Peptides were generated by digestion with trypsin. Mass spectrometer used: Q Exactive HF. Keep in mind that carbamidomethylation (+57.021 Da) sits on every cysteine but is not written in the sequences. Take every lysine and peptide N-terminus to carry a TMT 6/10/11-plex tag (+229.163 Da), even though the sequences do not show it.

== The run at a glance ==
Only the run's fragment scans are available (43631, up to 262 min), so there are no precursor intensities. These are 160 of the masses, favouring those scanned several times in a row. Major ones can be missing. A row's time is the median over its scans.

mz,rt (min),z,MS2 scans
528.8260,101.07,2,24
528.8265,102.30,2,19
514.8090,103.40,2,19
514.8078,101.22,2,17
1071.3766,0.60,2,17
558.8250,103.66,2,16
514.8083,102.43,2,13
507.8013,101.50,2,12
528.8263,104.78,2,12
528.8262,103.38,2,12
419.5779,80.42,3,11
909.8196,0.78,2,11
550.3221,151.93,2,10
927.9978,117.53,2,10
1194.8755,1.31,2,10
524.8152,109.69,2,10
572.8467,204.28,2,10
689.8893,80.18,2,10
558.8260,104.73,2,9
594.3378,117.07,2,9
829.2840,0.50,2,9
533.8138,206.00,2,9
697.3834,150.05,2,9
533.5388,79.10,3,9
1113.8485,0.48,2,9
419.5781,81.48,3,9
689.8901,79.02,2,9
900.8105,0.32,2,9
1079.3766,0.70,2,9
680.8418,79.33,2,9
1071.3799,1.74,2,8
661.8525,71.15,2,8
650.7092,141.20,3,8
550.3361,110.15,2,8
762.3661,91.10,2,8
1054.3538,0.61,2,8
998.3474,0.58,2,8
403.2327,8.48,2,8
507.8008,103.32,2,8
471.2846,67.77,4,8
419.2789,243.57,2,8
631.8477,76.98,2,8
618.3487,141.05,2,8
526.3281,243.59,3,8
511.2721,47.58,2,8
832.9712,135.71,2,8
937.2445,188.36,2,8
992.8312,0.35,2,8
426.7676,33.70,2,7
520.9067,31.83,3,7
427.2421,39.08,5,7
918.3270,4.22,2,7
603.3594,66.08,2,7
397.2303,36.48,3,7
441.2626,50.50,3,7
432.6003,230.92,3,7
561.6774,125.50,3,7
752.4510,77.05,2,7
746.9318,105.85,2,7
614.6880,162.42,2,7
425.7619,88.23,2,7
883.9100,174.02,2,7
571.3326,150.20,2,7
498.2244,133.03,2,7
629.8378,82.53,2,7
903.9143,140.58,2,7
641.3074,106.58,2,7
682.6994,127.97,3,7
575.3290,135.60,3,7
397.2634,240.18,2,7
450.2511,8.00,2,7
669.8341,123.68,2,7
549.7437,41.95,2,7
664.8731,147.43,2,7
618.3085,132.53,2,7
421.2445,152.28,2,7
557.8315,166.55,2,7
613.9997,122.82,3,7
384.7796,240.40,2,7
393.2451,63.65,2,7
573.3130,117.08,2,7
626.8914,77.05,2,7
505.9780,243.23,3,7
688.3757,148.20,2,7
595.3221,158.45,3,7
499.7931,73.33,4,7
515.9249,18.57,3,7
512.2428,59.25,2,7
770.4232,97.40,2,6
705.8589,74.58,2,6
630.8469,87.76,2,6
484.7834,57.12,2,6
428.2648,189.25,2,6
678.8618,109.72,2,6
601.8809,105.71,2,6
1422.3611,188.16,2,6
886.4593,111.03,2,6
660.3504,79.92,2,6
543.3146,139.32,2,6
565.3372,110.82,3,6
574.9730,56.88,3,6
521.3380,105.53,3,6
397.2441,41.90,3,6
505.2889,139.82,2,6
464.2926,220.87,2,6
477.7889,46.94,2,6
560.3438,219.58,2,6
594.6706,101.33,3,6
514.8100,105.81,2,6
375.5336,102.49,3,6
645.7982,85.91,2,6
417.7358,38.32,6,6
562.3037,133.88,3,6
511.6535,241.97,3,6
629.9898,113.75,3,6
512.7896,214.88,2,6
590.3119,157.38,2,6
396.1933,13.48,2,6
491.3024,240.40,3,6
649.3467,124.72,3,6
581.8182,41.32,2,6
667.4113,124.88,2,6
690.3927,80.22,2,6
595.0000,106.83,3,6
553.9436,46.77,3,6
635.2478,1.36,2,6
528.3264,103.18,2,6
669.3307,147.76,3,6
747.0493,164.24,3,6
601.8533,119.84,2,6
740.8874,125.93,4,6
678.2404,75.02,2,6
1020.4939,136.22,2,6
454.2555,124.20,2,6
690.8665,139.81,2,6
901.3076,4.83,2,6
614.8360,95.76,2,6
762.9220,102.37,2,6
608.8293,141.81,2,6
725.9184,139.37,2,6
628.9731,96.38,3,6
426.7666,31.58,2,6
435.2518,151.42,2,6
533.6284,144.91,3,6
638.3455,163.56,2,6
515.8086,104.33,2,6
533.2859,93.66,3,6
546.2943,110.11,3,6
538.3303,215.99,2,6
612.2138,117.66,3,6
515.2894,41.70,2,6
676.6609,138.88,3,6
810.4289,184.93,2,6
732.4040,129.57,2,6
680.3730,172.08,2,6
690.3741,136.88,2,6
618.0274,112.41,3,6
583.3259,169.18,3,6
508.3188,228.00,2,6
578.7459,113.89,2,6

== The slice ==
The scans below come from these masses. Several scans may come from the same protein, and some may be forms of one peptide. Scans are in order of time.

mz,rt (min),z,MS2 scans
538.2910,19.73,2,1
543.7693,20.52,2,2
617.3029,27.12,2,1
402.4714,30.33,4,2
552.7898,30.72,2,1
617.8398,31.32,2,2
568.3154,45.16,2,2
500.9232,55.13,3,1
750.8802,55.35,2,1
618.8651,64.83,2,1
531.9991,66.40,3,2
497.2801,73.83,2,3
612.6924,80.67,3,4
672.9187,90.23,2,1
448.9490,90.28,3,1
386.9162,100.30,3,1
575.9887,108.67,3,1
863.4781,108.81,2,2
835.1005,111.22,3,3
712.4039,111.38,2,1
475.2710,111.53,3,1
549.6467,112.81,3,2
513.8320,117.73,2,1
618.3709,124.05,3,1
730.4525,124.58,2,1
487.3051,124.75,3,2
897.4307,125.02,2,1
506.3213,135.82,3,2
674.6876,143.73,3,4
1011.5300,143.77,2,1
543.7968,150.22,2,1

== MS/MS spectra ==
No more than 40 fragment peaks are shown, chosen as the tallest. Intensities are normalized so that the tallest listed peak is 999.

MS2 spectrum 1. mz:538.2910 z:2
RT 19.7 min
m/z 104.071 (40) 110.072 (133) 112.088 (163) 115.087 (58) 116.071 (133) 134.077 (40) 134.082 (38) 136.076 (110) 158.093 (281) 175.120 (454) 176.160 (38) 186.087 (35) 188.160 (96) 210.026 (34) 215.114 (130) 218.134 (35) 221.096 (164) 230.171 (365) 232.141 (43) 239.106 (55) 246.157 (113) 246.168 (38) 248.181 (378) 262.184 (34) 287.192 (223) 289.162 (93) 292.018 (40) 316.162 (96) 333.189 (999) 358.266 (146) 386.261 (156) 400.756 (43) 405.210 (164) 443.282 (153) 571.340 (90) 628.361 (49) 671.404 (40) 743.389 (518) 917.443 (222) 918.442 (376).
Interpreted peaks:
ion	m/z
imm(R-NH3)	112.088
y1-NH3	158.093
y1	175.120
internal-GQ	186.087
y2-NH3	215.114
intact tag	230.171
y2	232.141
b1	287.192
y3-NH3	316.162
y3	333.189
a2	358.266
b2	386.261
b3	443.282
b4	571.340
b5	628.361
b6	743.389
Call: GVGQGDTGR
ID confidence: very high
Could also be: none

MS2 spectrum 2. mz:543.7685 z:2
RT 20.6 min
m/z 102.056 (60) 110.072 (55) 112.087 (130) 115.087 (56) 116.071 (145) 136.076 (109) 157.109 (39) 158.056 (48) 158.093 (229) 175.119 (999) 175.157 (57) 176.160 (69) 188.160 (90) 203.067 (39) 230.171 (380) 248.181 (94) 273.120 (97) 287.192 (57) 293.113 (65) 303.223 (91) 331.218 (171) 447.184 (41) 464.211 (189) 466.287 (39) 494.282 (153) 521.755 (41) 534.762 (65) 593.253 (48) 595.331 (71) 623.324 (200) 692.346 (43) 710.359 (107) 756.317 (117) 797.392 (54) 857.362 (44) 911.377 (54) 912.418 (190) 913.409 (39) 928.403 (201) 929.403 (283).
Interpreted peaks:
ion	m/z
imm(E)	102.056
imm(R-NH3)	112.087
imm(Y)	136.076
y1-H2O	157.109
y1-NH3	158.093
y1	175.119
internal-SD	203.067
intact tag	230.171
y2-NH3	273.120
internal-YE	293.113
a1	303.223
b1	331.218
y4-NH3	447.184
y4	464.211
a2	466.287
b2	494.282
prec-H2O 2+	534.762
y5	593.253
a3	595.331
b3	623.324
b4-H2O	692.346
b4	710.359
y6	756.317
b5	797.392
b6	912.418
Call: TYESSDR
ID confidence: very high
Could also be: none

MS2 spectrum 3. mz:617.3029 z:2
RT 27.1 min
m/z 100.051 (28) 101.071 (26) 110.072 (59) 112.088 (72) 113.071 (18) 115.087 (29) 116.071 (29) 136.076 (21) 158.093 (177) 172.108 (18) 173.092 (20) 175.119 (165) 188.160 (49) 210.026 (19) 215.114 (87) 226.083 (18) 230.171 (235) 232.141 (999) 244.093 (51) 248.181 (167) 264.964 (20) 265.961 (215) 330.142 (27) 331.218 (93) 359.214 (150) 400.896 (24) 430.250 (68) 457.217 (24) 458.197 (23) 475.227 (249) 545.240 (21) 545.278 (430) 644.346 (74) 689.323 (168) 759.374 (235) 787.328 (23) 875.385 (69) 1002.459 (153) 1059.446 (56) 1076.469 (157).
Interpreted peaks:
ion	m/z
imm(Q)	101.071
imm(R-NH3)	112.088
y1-NH3	158.093
y1	175.119
y2-NH3	215.114
intact tag	230.171
y2	232.141
internal-DQ	244.093
y3-NH3	330.142
a1	331.218
b1	359.214
b2	430.250
y4-H2O	457.217
y4-NH3	458.197
y4	475.227
b3	545.278
b4	644.346
y6	689.323
b5	759.374
y7-NH3	787.328
y8	875.385
b7	1002.459
Call: EADVDQDGR
ID confidence: very high
Could also be: none

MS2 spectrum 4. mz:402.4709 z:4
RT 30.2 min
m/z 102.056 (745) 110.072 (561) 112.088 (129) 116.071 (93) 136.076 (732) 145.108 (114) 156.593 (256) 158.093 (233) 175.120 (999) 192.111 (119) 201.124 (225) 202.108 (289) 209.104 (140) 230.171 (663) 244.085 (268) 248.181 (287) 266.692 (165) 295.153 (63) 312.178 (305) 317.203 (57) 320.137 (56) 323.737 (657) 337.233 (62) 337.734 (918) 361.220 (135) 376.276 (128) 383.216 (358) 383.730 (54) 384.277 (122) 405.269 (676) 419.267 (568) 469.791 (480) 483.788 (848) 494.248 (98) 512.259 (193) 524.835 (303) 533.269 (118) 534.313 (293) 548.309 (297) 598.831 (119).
Interpreted peaks:
ion	m/z
imm(E)	102.056
imm(H)	110.072
imm(R-NH3)	112.088
imm(Y)	136.076
y2 2+	156.593
y1-NH3	158.093
y1	175.120
y3 2+	192.111
internal-AH	209.104
intact tag	230.171
y2-NH3	295.153
y2	312.178
b1	317.203
b2 2+	337.734
y3	383.216
b3 2+	419.267
b4 2+	483.788
y4-H2O	494.248
y4	512.259
b5 2+	548.309
Call: SKYEEEAHR
ID confidence: very high
Could also be: none

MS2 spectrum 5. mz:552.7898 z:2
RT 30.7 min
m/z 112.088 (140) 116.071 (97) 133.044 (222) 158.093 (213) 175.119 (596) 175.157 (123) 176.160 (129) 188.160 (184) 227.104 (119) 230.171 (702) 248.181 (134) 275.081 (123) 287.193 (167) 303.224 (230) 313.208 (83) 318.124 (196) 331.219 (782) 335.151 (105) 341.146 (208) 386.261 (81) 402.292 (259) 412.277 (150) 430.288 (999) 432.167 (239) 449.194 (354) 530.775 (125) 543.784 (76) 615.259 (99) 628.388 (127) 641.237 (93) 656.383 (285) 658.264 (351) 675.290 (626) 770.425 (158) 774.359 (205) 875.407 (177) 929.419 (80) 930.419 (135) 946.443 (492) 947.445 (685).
Interpreted peaks:
ion	m/z
imm(R-NH3)	112.088
imm(C(cam))	133.044
y1-NH3	158.093
y1	175.119
internal-PE	227.104
intact tag	230.171
internal-NC	275.081
a1	303.224
y2-NH3	318.124
b1	331.219
y2	335.151
internal-PEN	341.146
a2	402.292
b2-H2O	412.277
b2	430.288
y3-NH3	432.167
y3	449.194
prec-H2O 2+	543.784
a4	628.388
b4	656.383
y5-NH3	658.264
y5	675.290
b5	770.425
y6	774.359
Call: TVPENCR
ID confidence: very high
Could also be: none

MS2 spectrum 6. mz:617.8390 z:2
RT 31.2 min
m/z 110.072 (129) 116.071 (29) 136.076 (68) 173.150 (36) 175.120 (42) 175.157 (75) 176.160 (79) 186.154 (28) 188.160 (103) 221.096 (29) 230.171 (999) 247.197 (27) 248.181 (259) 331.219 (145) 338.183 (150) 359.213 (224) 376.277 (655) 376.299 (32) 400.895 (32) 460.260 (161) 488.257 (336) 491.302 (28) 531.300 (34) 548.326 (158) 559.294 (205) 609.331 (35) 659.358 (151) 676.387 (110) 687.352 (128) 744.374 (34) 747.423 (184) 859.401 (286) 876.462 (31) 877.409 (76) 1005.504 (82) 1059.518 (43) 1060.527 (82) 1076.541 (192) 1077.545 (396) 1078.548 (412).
Interpreted peaks:
ion	m/z
intact tag	230.171
a1	331.219
b1	359.213
y1	376.277
a2	460.260
b2	488.257
y2	491.302
a3	531.300
y3	548.326
b3	559.294
prec-NH3 2+	609.331
y4-NH3	659.358
y4	676.387
b4	687.352
b5	744.374
y5	747.423
b6	859.401
y6	876.462
Call: EEAQGDK
ID confidence: very high
Could also be: none

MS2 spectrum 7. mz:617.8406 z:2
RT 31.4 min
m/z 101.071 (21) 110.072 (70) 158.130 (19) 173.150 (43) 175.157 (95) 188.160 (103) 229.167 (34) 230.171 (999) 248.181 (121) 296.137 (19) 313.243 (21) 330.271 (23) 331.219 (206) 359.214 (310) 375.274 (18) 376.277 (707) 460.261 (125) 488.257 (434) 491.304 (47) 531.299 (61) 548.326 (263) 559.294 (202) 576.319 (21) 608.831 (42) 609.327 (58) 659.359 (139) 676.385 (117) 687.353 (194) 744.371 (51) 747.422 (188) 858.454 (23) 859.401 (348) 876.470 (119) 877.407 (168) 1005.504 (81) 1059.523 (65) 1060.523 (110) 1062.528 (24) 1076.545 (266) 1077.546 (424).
The same precursor as scan 6 and at about the same time. Recurring here: that scan's b5, b6, y1, y2, y3, y4, y5 and y6.
Interpreted peaks:
ion	m/z
imm(Q)	101.071
intact tag	230.171
a1	331.219
b1	359.214
y1	376.277
a2	460.261
b2	488.257
y2	491.304
a3	531.299
y3	548.326
b3	559.294
prec-H2O 2+	608.831
prec-NH3 2+	609.327
y4-NH3	659.359
y4	676.385
b4	687.353
b5	744.371
y5	747.422
y6-H2O	858.454
b6	859.401
y6	876.470
Call: EEAQGDK
ID confidence: very high
Could also be: none

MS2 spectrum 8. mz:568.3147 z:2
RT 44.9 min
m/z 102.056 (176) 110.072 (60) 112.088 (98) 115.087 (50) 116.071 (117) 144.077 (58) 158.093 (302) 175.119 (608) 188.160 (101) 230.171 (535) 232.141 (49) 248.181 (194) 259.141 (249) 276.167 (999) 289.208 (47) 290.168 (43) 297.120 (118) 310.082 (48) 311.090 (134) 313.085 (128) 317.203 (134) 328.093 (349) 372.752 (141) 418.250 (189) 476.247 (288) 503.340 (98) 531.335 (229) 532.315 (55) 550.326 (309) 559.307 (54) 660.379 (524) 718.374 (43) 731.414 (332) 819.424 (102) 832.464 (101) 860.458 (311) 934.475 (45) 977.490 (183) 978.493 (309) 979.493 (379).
Interpreted peaks:
ion	m/z
imm(E)	102.056
imm(R-NH3)	112.088
y1-NH3	158.093
y1	175.119
intact tag	230.171
y2-NH3	259.141
y2	276.167
a1	289.208
b1	317.203
b2	418.250
y4	476.247
a3	503.340
b3	531.335
prec-H2O 2+	559.307
b4	660.379
y6	718.374
b5	731.414
y7	819.424
a6	832.464
b6	860.458
Call: STLEAETR
ID confidence: very high
Could also be: none

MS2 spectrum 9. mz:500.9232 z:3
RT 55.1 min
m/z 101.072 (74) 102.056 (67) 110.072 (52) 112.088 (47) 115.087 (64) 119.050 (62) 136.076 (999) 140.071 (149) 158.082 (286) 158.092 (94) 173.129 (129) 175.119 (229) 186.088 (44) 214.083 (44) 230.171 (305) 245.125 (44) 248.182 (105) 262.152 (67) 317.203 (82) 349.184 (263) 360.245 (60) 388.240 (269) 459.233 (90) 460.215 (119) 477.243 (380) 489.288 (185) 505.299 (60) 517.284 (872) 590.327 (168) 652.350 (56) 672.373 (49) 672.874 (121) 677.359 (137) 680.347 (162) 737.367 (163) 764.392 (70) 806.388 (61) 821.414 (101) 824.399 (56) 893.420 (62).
Interpreted peaks:
ion	m/z
imm(Q)	101.072
imm(E)	102.056
imm(R-NH3)	112.088
imm(Y)	136.076
y1-NH3	158.092
y1	175.119
intact tag	230.171
y2-NH3	245.125
y2	262.152
b1	317.203
y3	349.184
a2	360.245
b2	388.240
y4-H2O	459.233
y4-NH3	460.215
y4	477.243
a3	489.288
b3	517.284
y5	590.327
a4	652.350
y6	677.359
b4	680.347
b5	737.367
y7	764.392
b6-H2O	806.388
y8	821.414
b6	824.399
b7-H2O	893.420
Call: SAEYGSSLQSSR
ID confidence: very high
Could also be: none

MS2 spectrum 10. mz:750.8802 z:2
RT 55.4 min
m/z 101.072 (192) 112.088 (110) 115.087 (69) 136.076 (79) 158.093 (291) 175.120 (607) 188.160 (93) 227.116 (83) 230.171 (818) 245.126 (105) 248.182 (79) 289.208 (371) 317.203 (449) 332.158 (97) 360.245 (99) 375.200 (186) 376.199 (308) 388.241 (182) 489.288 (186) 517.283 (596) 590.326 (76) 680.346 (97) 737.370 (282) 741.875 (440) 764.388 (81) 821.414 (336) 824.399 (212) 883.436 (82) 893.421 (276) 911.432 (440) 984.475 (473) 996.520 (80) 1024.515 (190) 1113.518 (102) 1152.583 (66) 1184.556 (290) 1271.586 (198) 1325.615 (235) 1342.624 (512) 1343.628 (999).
Same neutral mass as scan 9, in a different charge state and at about the same time. The peaks in common include scan 9's b3, b4, b5, b6, y1, y5, y7 and y8.
Interpreted peaks:
ion	m/z
imm(Q)	101.072
imm(R-NH3)	112.088
imm(Y)	136.076
y1-NH3	158.093
y1	175.120
intact tag	230.171
y2-NH3	245.126
a1	289.208
b1	317.203
y3-NH3	332.158
a2	360.245
b2	388.241
a3	489.288
b3	517.283
y5	590.326
b4	680.346
b5	737.370
prec-H2O 2+	741.875
y7	764.388
y8	821.414
b6	824.399
a7	883.436
b7-H2O	893.421
b7	911.432
y9	984.475
a8	996.520
b8	1024.515
y10	1113.518
b9	1152.583
y11	1184.556
Call: SAEYGSSLQSSR
ID confidence: very high
Could also be: none

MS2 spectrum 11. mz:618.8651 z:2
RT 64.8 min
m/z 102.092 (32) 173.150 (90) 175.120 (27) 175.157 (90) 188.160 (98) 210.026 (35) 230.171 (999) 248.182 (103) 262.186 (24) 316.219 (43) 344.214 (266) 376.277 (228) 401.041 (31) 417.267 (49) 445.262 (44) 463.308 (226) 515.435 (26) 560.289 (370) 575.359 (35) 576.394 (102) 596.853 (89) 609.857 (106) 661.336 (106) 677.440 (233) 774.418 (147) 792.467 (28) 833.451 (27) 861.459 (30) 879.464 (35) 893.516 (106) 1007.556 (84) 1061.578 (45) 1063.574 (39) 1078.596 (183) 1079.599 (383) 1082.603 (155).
Interpreted peaks:
ion	m/z
intact tag	230.171
a1	316.219
b1	344.214
y1	376.277
a2	417.267
b2	445.262
y2	463.308
b3	560.289
y3	576.394
prec-H2O 2+	609.857
b4	661.336
y4	677.440
b5	774.418
y5	792.467
b6	861.459
y6	893.516
Call: NTDTLSK
ID confidence: very high
Could also be: none

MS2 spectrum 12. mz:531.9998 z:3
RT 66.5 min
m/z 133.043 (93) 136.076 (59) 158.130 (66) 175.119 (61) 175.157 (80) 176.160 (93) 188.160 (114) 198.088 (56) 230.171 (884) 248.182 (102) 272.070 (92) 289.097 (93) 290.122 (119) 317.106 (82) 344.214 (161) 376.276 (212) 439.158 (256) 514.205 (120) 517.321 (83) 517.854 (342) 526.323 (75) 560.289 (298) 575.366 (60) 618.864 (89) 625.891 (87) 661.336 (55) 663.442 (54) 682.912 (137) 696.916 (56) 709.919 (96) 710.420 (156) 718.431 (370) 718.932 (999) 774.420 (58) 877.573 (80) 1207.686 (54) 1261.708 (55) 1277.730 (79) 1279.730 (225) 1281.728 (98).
Against scan 11, this peptide measures about 357.26 Da heavier. The peaks in common include scan 11's b1, b3, b4, b5 and y1.
Interpreted peaks:
ion	m/z
intact tag	230.171
b1	344.214
y1	376.276
y5 2+	517.854
prec-NH3 3+	526.323
b3	560.289
y6 2+	575.366
y7 2+	625.891
b4	661.336
b5	774.420
Call: NTDTLSKK
ID confidence: very high
Could also be: none

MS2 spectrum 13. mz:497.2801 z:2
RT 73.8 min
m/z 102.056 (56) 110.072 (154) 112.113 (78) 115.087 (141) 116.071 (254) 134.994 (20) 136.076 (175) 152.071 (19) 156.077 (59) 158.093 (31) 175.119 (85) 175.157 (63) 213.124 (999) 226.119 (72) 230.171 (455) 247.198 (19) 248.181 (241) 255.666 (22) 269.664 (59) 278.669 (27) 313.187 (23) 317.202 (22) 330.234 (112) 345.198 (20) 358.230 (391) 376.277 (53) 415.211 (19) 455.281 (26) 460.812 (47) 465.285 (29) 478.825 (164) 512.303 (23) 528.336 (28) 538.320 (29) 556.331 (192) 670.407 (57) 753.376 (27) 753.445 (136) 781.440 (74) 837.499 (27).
Interpreted peaks:
ion	m/z
y1	116.071
y2	213.124
internal-PQ	226.119
intact tag	230.171
a1	330.234
b1	358.230
b2	455.281
a3	528.336
b3-H2O	538.320
b3	556.331
a5	753.445
b5	781.440
Call: QPTPQPP
ID confidence: high
Could also be: none

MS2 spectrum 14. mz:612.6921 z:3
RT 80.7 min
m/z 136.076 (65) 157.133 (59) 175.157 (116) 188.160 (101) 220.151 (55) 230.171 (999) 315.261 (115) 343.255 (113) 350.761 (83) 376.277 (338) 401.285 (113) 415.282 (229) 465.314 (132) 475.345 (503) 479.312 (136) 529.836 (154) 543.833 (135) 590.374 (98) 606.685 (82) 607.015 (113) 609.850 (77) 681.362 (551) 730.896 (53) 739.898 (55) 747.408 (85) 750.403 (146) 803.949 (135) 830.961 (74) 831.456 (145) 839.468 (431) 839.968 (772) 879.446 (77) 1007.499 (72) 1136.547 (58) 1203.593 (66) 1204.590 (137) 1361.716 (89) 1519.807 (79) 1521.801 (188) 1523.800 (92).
Interpreted peaks:
ion	m/z
intact tag	230.171
a1	315.261
b1	343.255
b2 2+	350.761
y1	376.277
b3 2+	415.282
y2	475.345
b4 2+	479.312
b5 2+	543.833
y3	590.374
prec-H2O 3+	606.685
prec-NH3 3+	607.015
b7 2+	681.362
b8 2+	730.896
y8 2+	747.408
y4	750.403
y5	879.446
y6	1007.499
y7	1136.547
b7	1361.716
Call: LKEQECDVK
ID confidence: very high
Could also be: none

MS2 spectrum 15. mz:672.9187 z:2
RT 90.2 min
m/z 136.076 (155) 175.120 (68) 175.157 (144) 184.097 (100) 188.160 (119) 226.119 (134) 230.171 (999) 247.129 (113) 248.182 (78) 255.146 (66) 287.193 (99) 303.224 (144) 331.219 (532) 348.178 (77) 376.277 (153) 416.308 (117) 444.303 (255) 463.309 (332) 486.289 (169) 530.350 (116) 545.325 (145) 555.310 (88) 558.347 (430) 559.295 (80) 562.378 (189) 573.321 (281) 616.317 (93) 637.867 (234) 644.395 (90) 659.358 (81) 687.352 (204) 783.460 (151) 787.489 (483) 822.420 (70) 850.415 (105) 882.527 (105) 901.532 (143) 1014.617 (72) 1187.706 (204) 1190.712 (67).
Interpreted peaks:
ion	m/z
internal-PQ	226.119
intact tag	230.171
a1	303.224
b1	331.219
y1	376.277
a2	416.308
b2	444.303
y2	463.309
a3	530.350
b3	558.347
y3	562.378
b5	783.460
y5	787.489
b6	882.527
y6	901.532
y7	1014.617
Call: TINPQVSK
ID confidence: very high
Could also be: none

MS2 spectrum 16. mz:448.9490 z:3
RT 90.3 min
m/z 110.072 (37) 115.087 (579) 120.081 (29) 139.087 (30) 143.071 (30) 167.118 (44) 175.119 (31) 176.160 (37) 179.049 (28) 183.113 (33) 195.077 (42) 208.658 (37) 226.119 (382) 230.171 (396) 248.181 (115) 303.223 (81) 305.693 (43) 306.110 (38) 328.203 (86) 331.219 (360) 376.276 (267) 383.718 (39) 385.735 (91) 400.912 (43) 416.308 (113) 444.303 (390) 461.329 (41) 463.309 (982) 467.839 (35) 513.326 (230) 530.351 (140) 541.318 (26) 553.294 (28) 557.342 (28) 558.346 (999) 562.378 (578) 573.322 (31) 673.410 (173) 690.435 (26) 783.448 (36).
The same neutral mass as scan 15, at another charge and at about the same time. The peaks in common include that scan's b1, b2, b3, y1, y2 and y3.
Interpreted peaks:
ion	m/z
internal-PQ	226.119
intact tag	230.171
a1	303.223
b1	331.219
y1	376.276
y5-NH3 2+	385.735
a2	416.308
b2	444.303
y2	463.309
a3	530.351
b3-NH3	541.318
b3	558.346
y3	562.378
y4-NH3	673.410
y4	690.435
Call: TINPQVSK
ID confidence: very high
Could also be: none

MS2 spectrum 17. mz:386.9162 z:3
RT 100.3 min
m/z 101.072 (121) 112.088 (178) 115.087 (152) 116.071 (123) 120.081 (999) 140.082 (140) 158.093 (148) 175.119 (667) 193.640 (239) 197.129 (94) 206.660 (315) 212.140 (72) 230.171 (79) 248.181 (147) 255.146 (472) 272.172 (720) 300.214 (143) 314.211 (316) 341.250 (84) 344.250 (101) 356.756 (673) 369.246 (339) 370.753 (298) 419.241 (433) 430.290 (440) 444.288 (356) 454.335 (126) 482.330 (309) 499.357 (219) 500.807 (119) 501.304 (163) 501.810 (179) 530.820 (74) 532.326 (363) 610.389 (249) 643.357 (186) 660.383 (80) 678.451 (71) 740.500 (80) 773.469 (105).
Interpreted peaks:
ion	m/z
imm(Q)	101.072
imm(R-NH3)	112.088
imm(F)	120.081
y1-NH3	158.093
y1	175.119
b1 2+	193.640
intact tag	230.171
y2-NH3	255.146
y2	272.172
b3 2+	314.211
b4 2+	370.753
y3	419.241
b5 2+	444.288
b2-NH3	482.330
b2	499.357
y4	532.326
b3-NH3	610.389
y5-NH3	643.357
y5	660.383
b4	740.500
y6	773.469
Call: RLQLFPR
ID confidence: very high
Could also be: none

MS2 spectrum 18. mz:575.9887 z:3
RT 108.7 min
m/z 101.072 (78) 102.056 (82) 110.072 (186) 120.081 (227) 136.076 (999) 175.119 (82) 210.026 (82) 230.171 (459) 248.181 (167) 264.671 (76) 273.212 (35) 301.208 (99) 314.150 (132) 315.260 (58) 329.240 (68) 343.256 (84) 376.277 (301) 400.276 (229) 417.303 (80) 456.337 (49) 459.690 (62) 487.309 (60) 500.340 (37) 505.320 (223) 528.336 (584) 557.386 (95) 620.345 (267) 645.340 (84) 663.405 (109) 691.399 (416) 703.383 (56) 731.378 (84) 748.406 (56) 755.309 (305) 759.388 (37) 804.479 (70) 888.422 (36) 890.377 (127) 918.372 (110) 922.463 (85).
Interpreted peaks:
ion	m/z
imm(Q)	101.072
imm(E)	102.056
imm(Y)	136.076
intact tag	230.171
a1	273.212
b1	301.208
y1	376.277
b2	400.276
y2-H2O	487.309
a3	500.340
y2	505.320
b3	528.336
y3	620.345
a4	663.405
b4	691.399
y4-NH3	731.378
y4	748.406
b5	804.479
y6	922.463
Call: AVQYLSSQDEK
ID confidence: very high
Could also be: none

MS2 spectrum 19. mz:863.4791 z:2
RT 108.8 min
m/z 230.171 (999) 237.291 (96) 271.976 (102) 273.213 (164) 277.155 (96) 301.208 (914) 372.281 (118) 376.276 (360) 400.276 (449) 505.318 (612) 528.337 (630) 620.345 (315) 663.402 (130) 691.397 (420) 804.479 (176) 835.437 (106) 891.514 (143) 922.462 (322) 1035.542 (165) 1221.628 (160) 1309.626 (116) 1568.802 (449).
The same neutral mass as scan 18, at another charge and at about the same time. Recurring here: scan 18's b2, b3, b4, b5, y1, y2, y3 and y6.
Interpreted peaks:
ion	m/z
intact tag	230.171
a1	273.213
internal-YL	277.155
b1	301.208
a2	372.281
y1	376.276
b2	400.276
y2	505.318
b3	528.337
y3	620.345
a4	663.402
b4	691.397
b5	804.479
y5	835.437
b6	891.514
y6	922.462
y7	1035.542
b9	1221.628
Call: AVQYLSSQDEK
ID confidence: very high
Could also be: none

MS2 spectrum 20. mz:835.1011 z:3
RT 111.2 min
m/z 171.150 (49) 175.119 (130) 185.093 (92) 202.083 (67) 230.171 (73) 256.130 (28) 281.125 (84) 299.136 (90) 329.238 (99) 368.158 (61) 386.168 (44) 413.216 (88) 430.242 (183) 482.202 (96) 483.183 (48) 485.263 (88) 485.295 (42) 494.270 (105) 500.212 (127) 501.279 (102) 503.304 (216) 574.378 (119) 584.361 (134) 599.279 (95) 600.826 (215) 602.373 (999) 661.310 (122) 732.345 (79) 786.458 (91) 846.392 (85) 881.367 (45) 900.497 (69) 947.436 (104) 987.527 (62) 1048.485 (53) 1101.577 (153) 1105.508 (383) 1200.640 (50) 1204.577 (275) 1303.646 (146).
Interpreted peaks:
ion	m/z
y1	175.119
internal-PS	185.093
internal-SN	202.083
intact tag	230.171
internal-APS	256.130
internal-PSN-H2O	281.125
internal-PSN	299.136
b1	329.238
internal-PSNS	386.168
y4-NH3	413.216
y4	430.242
b3-H2O	485.295
internal-PSNSN	500.212
y5	501.279
b3	503.304
a4	574.378
b4-H2O	584.361
internal-PSNSNV	599.279
b4	602.373
y6	661.310
y7	732.345
b6	786.458
y8	846.392
b7	900.497
y9	947.436
b8	987.527
y10	1048.485
b9	1101.577
y11	1105.508
b10	1200.640
y12	1204.577
y13	1303.646
Call: VSSVPSNSNVVVGTTNACAPSAR
ID confidence: very high
Could also be: none

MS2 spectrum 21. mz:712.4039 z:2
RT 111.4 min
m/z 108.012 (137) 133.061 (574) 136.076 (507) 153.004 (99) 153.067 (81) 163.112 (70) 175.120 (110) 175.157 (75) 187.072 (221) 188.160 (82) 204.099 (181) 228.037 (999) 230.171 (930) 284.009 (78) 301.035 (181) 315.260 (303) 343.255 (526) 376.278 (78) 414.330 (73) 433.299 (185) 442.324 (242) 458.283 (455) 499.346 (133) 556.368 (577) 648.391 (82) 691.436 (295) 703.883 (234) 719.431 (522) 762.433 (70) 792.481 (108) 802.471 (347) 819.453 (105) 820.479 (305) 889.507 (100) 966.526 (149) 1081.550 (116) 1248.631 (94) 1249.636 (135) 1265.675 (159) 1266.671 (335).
Interpreted peaks:
ion	m/z
intact tag	230.171
a1	315.260
b1	343.255
y1	376.278
y2	433.299
b2	458.283
y4	648.391
prec-NH3 2+	703.883
y5	762.433
y6	819.453
y7	966.526
y8	1081.550
Call: LDFGNSQGK
ID confidence: very high
Could also be: none

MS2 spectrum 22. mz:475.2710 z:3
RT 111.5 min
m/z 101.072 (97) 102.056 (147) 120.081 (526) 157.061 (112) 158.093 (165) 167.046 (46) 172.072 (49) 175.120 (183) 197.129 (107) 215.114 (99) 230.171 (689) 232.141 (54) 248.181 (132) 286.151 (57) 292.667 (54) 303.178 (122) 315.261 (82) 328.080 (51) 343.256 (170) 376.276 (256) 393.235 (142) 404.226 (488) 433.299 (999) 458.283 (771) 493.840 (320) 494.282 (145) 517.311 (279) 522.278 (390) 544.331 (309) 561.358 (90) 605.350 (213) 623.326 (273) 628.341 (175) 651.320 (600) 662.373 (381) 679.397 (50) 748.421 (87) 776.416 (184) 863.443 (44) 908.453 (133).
Same neutral mass as scan 21, in a different charge state and at about the same time. Shared peaks include that scan's b1, b2, y1 and y2.
Interpreted peaks:
ion	m/z
imm(Q)	101.072
imm(F)	120.081
internal-GN	172.072
intact tag	230.171
a1	315.261
b1	343.256
y1	376.276
y2	433.299
b2	458.283
y3-NH3	544.331
y3	561.358
b3	605.350
b4	662.373
a5	748.421
b5	776.416
b6	863.443
Call: LDFGNSQGK
ID confidence: very high
Could also be: none

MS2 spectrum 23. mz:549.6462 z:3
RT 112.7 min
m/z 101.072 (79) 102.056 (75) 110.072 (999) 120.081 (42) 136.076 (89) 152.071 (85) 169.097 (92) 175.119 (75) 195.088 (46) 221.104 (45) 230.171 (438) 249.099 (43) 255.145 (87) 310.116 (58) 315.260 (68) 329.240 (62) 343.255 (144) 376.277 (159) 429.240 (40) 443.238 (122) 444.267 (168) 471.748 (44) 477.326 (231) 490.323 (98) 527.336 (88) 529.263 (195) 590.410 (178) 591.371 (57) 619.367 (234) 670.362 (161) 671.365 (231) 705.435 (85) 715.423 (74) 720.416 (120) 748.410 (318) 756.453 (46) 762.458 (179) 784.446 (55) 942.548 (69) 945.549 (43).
Interpreted peaks:
ion	m/z
imm(E)	102.056
imm(H)	110.072
imm(F)	120.081
internal-HG	195.088
intact tag	230.171
internal-HGD	310.116
a1	315.260
b1	343.255
y1	376.277
b5 2+	443.238
b6 2+	471.748
y2	477.326
b2	490.323
b7 2+	529.263
y3	590.410
a3	591.371
b3	619.367
y4	705.435
a4	720.416
b4	748.410
y5	762.458
Call: IFEEHGDLTK
ID confidence: very high
Could also be: none

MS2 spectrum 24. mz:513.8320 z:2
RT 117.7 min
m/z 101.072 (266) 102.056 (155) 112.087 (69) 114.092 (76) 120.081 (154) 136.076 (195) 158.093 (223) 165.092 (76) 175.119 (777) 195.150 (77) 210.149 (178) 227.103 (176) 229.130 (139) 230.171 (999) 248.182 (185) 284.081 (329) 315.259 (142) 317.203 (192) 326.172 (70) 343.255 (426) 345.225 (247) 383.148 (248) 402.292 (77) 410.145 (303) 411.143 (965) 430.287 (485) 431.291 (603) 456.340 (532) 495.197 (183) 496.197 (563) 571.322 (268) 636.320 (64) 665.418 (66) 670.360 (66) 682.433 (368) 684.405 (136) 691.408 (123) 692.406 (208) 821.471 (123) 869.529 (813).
Interpreted peaks:
ion	m/z
imm(E)	102.056
imm(R-NH3)	112.087
y1-NH3	158.093
y1	175.119
y2-NH3	229.130
intact tag	230.171
a1	315.259
internal-PEV	326.172
b1	343.255
y3	345.225
b2	456.340
y5	571.322
b4	682.433
y6	684.405
Call: LIPEVAR
ID confidence: very low
Could also be: ILPEVAR (very low)

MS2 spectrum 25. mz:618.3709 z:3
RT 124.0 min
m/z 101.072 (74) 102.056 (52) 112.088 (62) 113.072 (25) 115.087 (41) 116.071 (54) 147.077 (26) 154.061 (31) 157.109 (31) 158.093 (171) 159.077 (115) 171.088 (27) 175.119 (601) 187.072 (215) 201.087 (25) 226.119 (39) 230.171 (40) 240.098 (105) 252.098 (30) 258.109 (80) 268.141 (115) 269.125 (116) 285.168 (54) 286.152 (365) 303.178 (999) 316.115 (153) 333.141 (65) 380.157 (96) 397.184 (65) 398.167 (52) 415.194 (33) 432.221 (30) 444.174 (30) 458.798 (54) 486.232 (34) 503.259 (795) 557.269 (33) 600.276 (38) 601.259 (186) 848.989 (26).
Interpreted peaks:
ion	m/z
imm(R-NH3)	112.088
y1-H2O	157.109
y1-NH3	158.093
y1	175.119
intact tag	230.171
b4 2+	458.798
Call: IKTDYTLSIANR
ID confidence: low
Could also be: none

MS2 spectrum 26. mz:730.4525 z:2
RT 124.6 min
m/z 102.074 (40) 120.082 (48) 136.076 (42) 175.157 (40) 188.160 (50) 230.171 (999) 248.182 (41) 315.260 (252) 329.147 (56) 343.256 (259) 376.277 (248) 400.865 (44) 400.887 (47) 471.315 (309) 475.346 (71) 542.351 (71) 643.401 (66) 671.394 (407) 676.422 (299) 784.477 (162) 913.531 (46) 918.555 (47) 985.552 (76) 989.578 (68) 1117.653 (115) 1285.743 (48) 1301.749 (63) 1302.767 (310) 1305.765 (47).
Interpreted peaks:
ion	m/z
intact tag	230.171
a1	315.260
internal-QAE	329.147
b1	343.256
y1	376.277
b2	471.315
y2	475.346
b3	542.351
a4	643.401
b4	671.394
y4	676.422
b5	784.477
y6	918.555
b7	985.552
y7	989.578
y8	1117.653
Call: LQAEISNVK
ID confidence: very high
Could also be: none

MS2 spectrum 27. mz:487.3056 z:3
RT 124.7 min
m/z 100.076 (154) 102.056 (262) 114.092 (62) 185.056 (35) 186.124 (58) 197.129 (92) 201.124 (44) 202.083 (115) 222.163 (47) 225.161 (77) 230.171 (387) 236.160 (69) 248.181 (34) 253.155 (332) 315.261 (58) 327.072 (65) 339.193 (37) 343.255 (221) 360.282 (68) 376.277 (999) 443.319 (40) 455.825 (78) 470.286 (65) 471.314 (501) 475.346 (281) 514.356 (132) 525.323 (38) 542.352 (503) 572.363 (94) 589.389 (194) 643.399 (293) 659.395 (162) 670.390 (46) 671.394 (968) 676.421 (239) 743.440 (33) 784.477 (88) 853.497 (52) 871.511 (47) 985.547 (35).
The same neutral mass as scan 26, at another charge and at about the same time. Shared peaks include that scan's b2, b3, b4, b5, b7, y1, y2 and y4.
Interpreted peaks:
ion	m/z
imm(E)	102.056
internal-IS	201.124
internal-SN	202.083
intact tag	230.171
a1	315.261
b1	343.255
y1	376.277
a2	443.319
b2	471.314
y2	475.346
a3	514.356
b3-NH3	525.323
b3	542.352
y3-NH3	572.363
y3	589.389
a4	643.399
y4-NH3	659.395
b4	671.394
y4	676.421
b5	784.477
b6-H2O	853.497
b6	871.511
b7	985.547
Call: LQAEISNVK
ID confidence: very high
Could also be: none

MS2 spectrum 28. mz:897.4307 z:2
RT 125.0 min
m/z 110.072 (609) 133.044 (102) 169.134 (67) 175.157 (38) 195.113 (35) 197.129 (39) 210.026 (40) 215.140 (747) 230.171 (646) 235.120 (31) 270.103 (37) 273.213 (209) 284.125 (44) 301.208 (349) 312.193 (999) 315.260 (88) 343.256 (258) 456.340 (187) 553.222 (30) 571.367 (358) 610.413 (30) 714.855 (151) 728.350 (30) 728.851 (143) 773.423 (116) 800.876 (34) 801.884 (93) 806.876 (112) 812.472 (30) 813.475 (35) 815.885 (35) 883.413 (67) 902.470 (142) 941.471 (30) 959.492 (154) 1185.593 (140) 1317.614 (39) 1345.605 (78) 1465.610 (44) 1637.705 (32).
Interpreted peaks:
ion	m/z
imm(H)	110.072
imm(C(cam))	133.044
internal-PP	195.113
y2-H2O	197.129
y2	215.140
intact tag	230.171
internal-HP	235.120
internal-EGP	284.125
y3	312.193
a1	315.260
b1	343.256
b2	456.340
b3	571.367
b5	773.423
b6	902.470
b7	959.492
b9	1185.593
Call: IIDSDEGPECHPPV
ID confidence: very high
Could also be: none

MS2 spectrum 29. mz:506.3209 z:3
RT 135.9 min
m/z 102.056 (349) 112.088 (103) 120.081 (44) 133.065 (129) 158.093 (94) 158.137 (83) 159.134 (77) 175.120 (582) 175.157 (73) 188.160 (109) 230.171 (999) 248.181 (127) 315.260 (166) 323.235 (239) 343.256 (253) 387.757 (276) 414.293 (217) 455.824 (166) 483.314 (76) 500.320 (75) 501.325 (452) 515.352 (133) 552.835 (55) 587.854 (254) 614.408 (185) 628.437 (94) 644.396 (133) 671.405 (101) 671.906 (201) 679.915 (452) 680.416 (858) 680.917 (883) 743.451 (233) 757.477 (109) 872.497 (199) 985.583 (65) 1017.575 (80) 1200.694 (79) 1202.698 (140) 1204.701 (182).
Interpreted peaks:
ion	m/z
imm(E)	102.056
imm(R-NH3)	112.088
y1-NH3	158.093
y1	175.120
intact tag	230.171
a1	315.260
y3 2+	323.235
b1	343.256
y4 2+	387.757
b2	414.293
b3-H2O	483.314
prec-H2O 3+	500.320
b3	501.325
y2-NH3	515.352
y8 2+	587.854
b4	614.408
y3-NH3	628.437
b5	743.451
y4-NH3	757.477
b6	872.497
b7	985.583
Call: LASLEELKR
ID confidence: very high
Could also be: none

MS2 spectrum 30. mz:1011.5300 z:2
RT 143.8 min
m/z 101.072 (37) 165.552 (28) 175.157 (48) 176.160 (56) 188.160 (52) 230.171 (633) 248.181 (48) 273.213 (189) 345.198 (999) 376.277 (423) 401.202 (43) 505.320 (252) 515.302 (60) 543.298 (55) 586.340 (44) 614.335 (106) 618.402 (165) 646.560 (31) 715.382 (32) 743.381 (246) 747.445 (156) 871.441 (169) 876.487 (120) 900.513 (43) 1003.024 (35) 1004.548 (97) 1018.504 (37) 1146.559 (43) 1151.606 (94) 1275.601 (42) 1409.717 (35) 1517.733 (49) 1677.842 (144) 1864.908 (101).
Interpreted peaks:
ion	m/z
imm(Q)	101.072
intact tag	230.171
b1	345.198
y1	376.277
y2	505.320
a3	515.302
b3	543.298
a4	586.340
b4	614.335
y3	618.402
a5	715.382
b5	743.381
y4	747.445
b6	871.441
y5	876.487
prec-NH3 2+	1003.024
y6	1004.548
b7	1018.504
b8	1146.559
y7	1151.606
b9	1275.601
b11	1517.733
y12	1677.842
Call: DPTAEQFQEELEK
ID confidence: very high
Could also be: none

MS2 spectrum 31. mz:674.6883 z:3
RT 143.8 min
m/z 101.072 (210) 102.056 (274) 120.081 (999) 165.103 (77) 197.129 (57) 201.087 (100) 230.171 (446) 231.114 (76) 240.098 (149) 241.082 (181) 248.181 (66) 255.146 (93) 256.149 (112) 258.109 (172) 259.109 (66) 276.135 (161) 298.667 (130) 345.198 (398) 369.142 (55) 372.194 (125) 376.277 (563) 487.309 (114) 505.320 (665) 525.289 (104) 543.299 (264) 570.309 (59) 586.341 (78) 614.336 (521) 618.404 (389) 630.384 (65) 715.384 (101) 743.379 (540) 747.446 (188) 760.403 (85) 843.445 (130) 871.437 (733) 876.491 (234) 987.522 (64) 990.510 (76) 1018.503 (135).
Same neutral mass as scan 30, in a different charge state and at about the same time. Shared peaks include that scan's b5, b6, b7, y1, y2, y3, y4 and y5.
Interpreted peaks:
ion	m/z
imm(Q)	101.072
imm(E)	102.056
imm(F)	120.081
internal-AE	201.087
intact tag	230.171
internal-EQ-H2O	240.098
internal-EQ	258.109
internal-QF	276.135
b1	345.198
y1	376.277
y2-H2O	487.309
y2	505.320
b3-H2O	525.289
b3	543.299
a4	586.341
b4	614.336
y3	618.404
a5	715.384
b5	743.379
y4	747.446
a6	843.445
b6	871.437
y5	876.491
y6-NH3	987.522
a7	990.510
b7	1018.503
Call: DPTAEQFQEELEK
ID confidence: very high
Could also be: none

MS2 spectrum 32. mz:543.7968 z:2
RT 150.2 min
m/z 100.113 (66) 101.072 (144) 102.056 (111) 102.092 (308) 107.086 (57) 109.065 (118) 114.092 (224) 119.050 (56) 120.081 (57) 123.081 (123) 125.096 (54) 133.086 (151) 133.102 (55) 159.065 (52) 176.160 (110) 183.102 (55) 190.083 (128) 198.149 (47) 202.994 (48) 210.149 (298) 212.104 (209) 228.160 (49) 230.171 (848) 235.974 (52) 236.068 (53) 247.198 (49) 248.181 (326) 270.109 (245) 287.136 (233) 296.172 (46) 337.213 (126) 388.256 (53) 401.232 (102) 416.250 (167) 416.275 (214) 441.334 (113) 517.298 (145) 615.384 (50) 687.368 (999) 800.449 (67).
Interpreted peaks:
ion	m/z
y2	190.083
intact tag	230.171
y3-NH3	270.109
y3	287.136
a1	388.256
b1	416.250
b4	687.368
b5	800.449
Call: WVGDLPNG
ID confidence: high
Could also be: none

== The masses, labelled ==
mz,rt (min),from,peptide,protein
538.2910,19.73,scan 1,GVGQGDTGR,-
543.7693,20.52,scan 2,TYESSDR,-
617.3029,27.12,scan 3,EADVDQDGR,-
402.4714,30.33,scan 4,SKYEEEAHR,-
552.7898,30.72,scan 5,TVPENCR,-
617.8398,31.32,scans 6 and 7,EEAQGDK,-
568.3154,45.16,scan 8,STLEAETR,-
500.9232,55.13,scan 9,SAEYGSSLQSSR,-
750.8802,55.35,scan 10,SAEYGSSLQSSR,-
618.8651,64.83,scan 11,NTDTLSK,-
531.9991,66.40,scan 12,NTDTLSKK,-
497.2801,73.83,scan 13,QPTPQPP,-
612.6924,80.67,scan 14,LKEQECDVK,-
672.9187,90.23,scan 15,TINPQVSK,-
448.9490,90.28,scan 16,TINPQVSK,-
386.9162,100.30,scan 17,RLQLFPR,-
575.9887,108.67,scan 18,AVQYLSSQDEK,-
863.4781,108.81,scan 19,AVQYLSSQDEK,-
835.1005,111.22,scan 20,VSSVPSNSNVVVGTTNACAPSAR,-
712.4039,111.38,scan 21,LDFGNSQGK,-
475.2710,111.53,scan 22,LDFGNSQGK,-
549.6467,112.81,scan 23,IFEEHGDLTK,-
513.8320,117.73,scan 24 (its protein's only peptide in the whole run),LIPEVAR (only a guess),"Pcdhb15, if the peptide is right (rests on one peptide)"
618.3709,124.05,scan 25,IKTDYTLSIANR (uncertain),-
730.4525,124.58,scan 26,LQAEISNVK,-
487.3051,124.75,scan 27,LQAEISNVK,-
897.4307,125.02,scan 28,IIDSDEGPECHPPV,-
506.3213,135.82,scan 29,LASLEELKR,-
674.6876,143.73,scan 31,DPTAEQFQEELEK,-
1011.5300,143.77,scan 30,DPTAEQFQEELEK,-
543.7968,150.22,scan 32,WVGDLPNG,-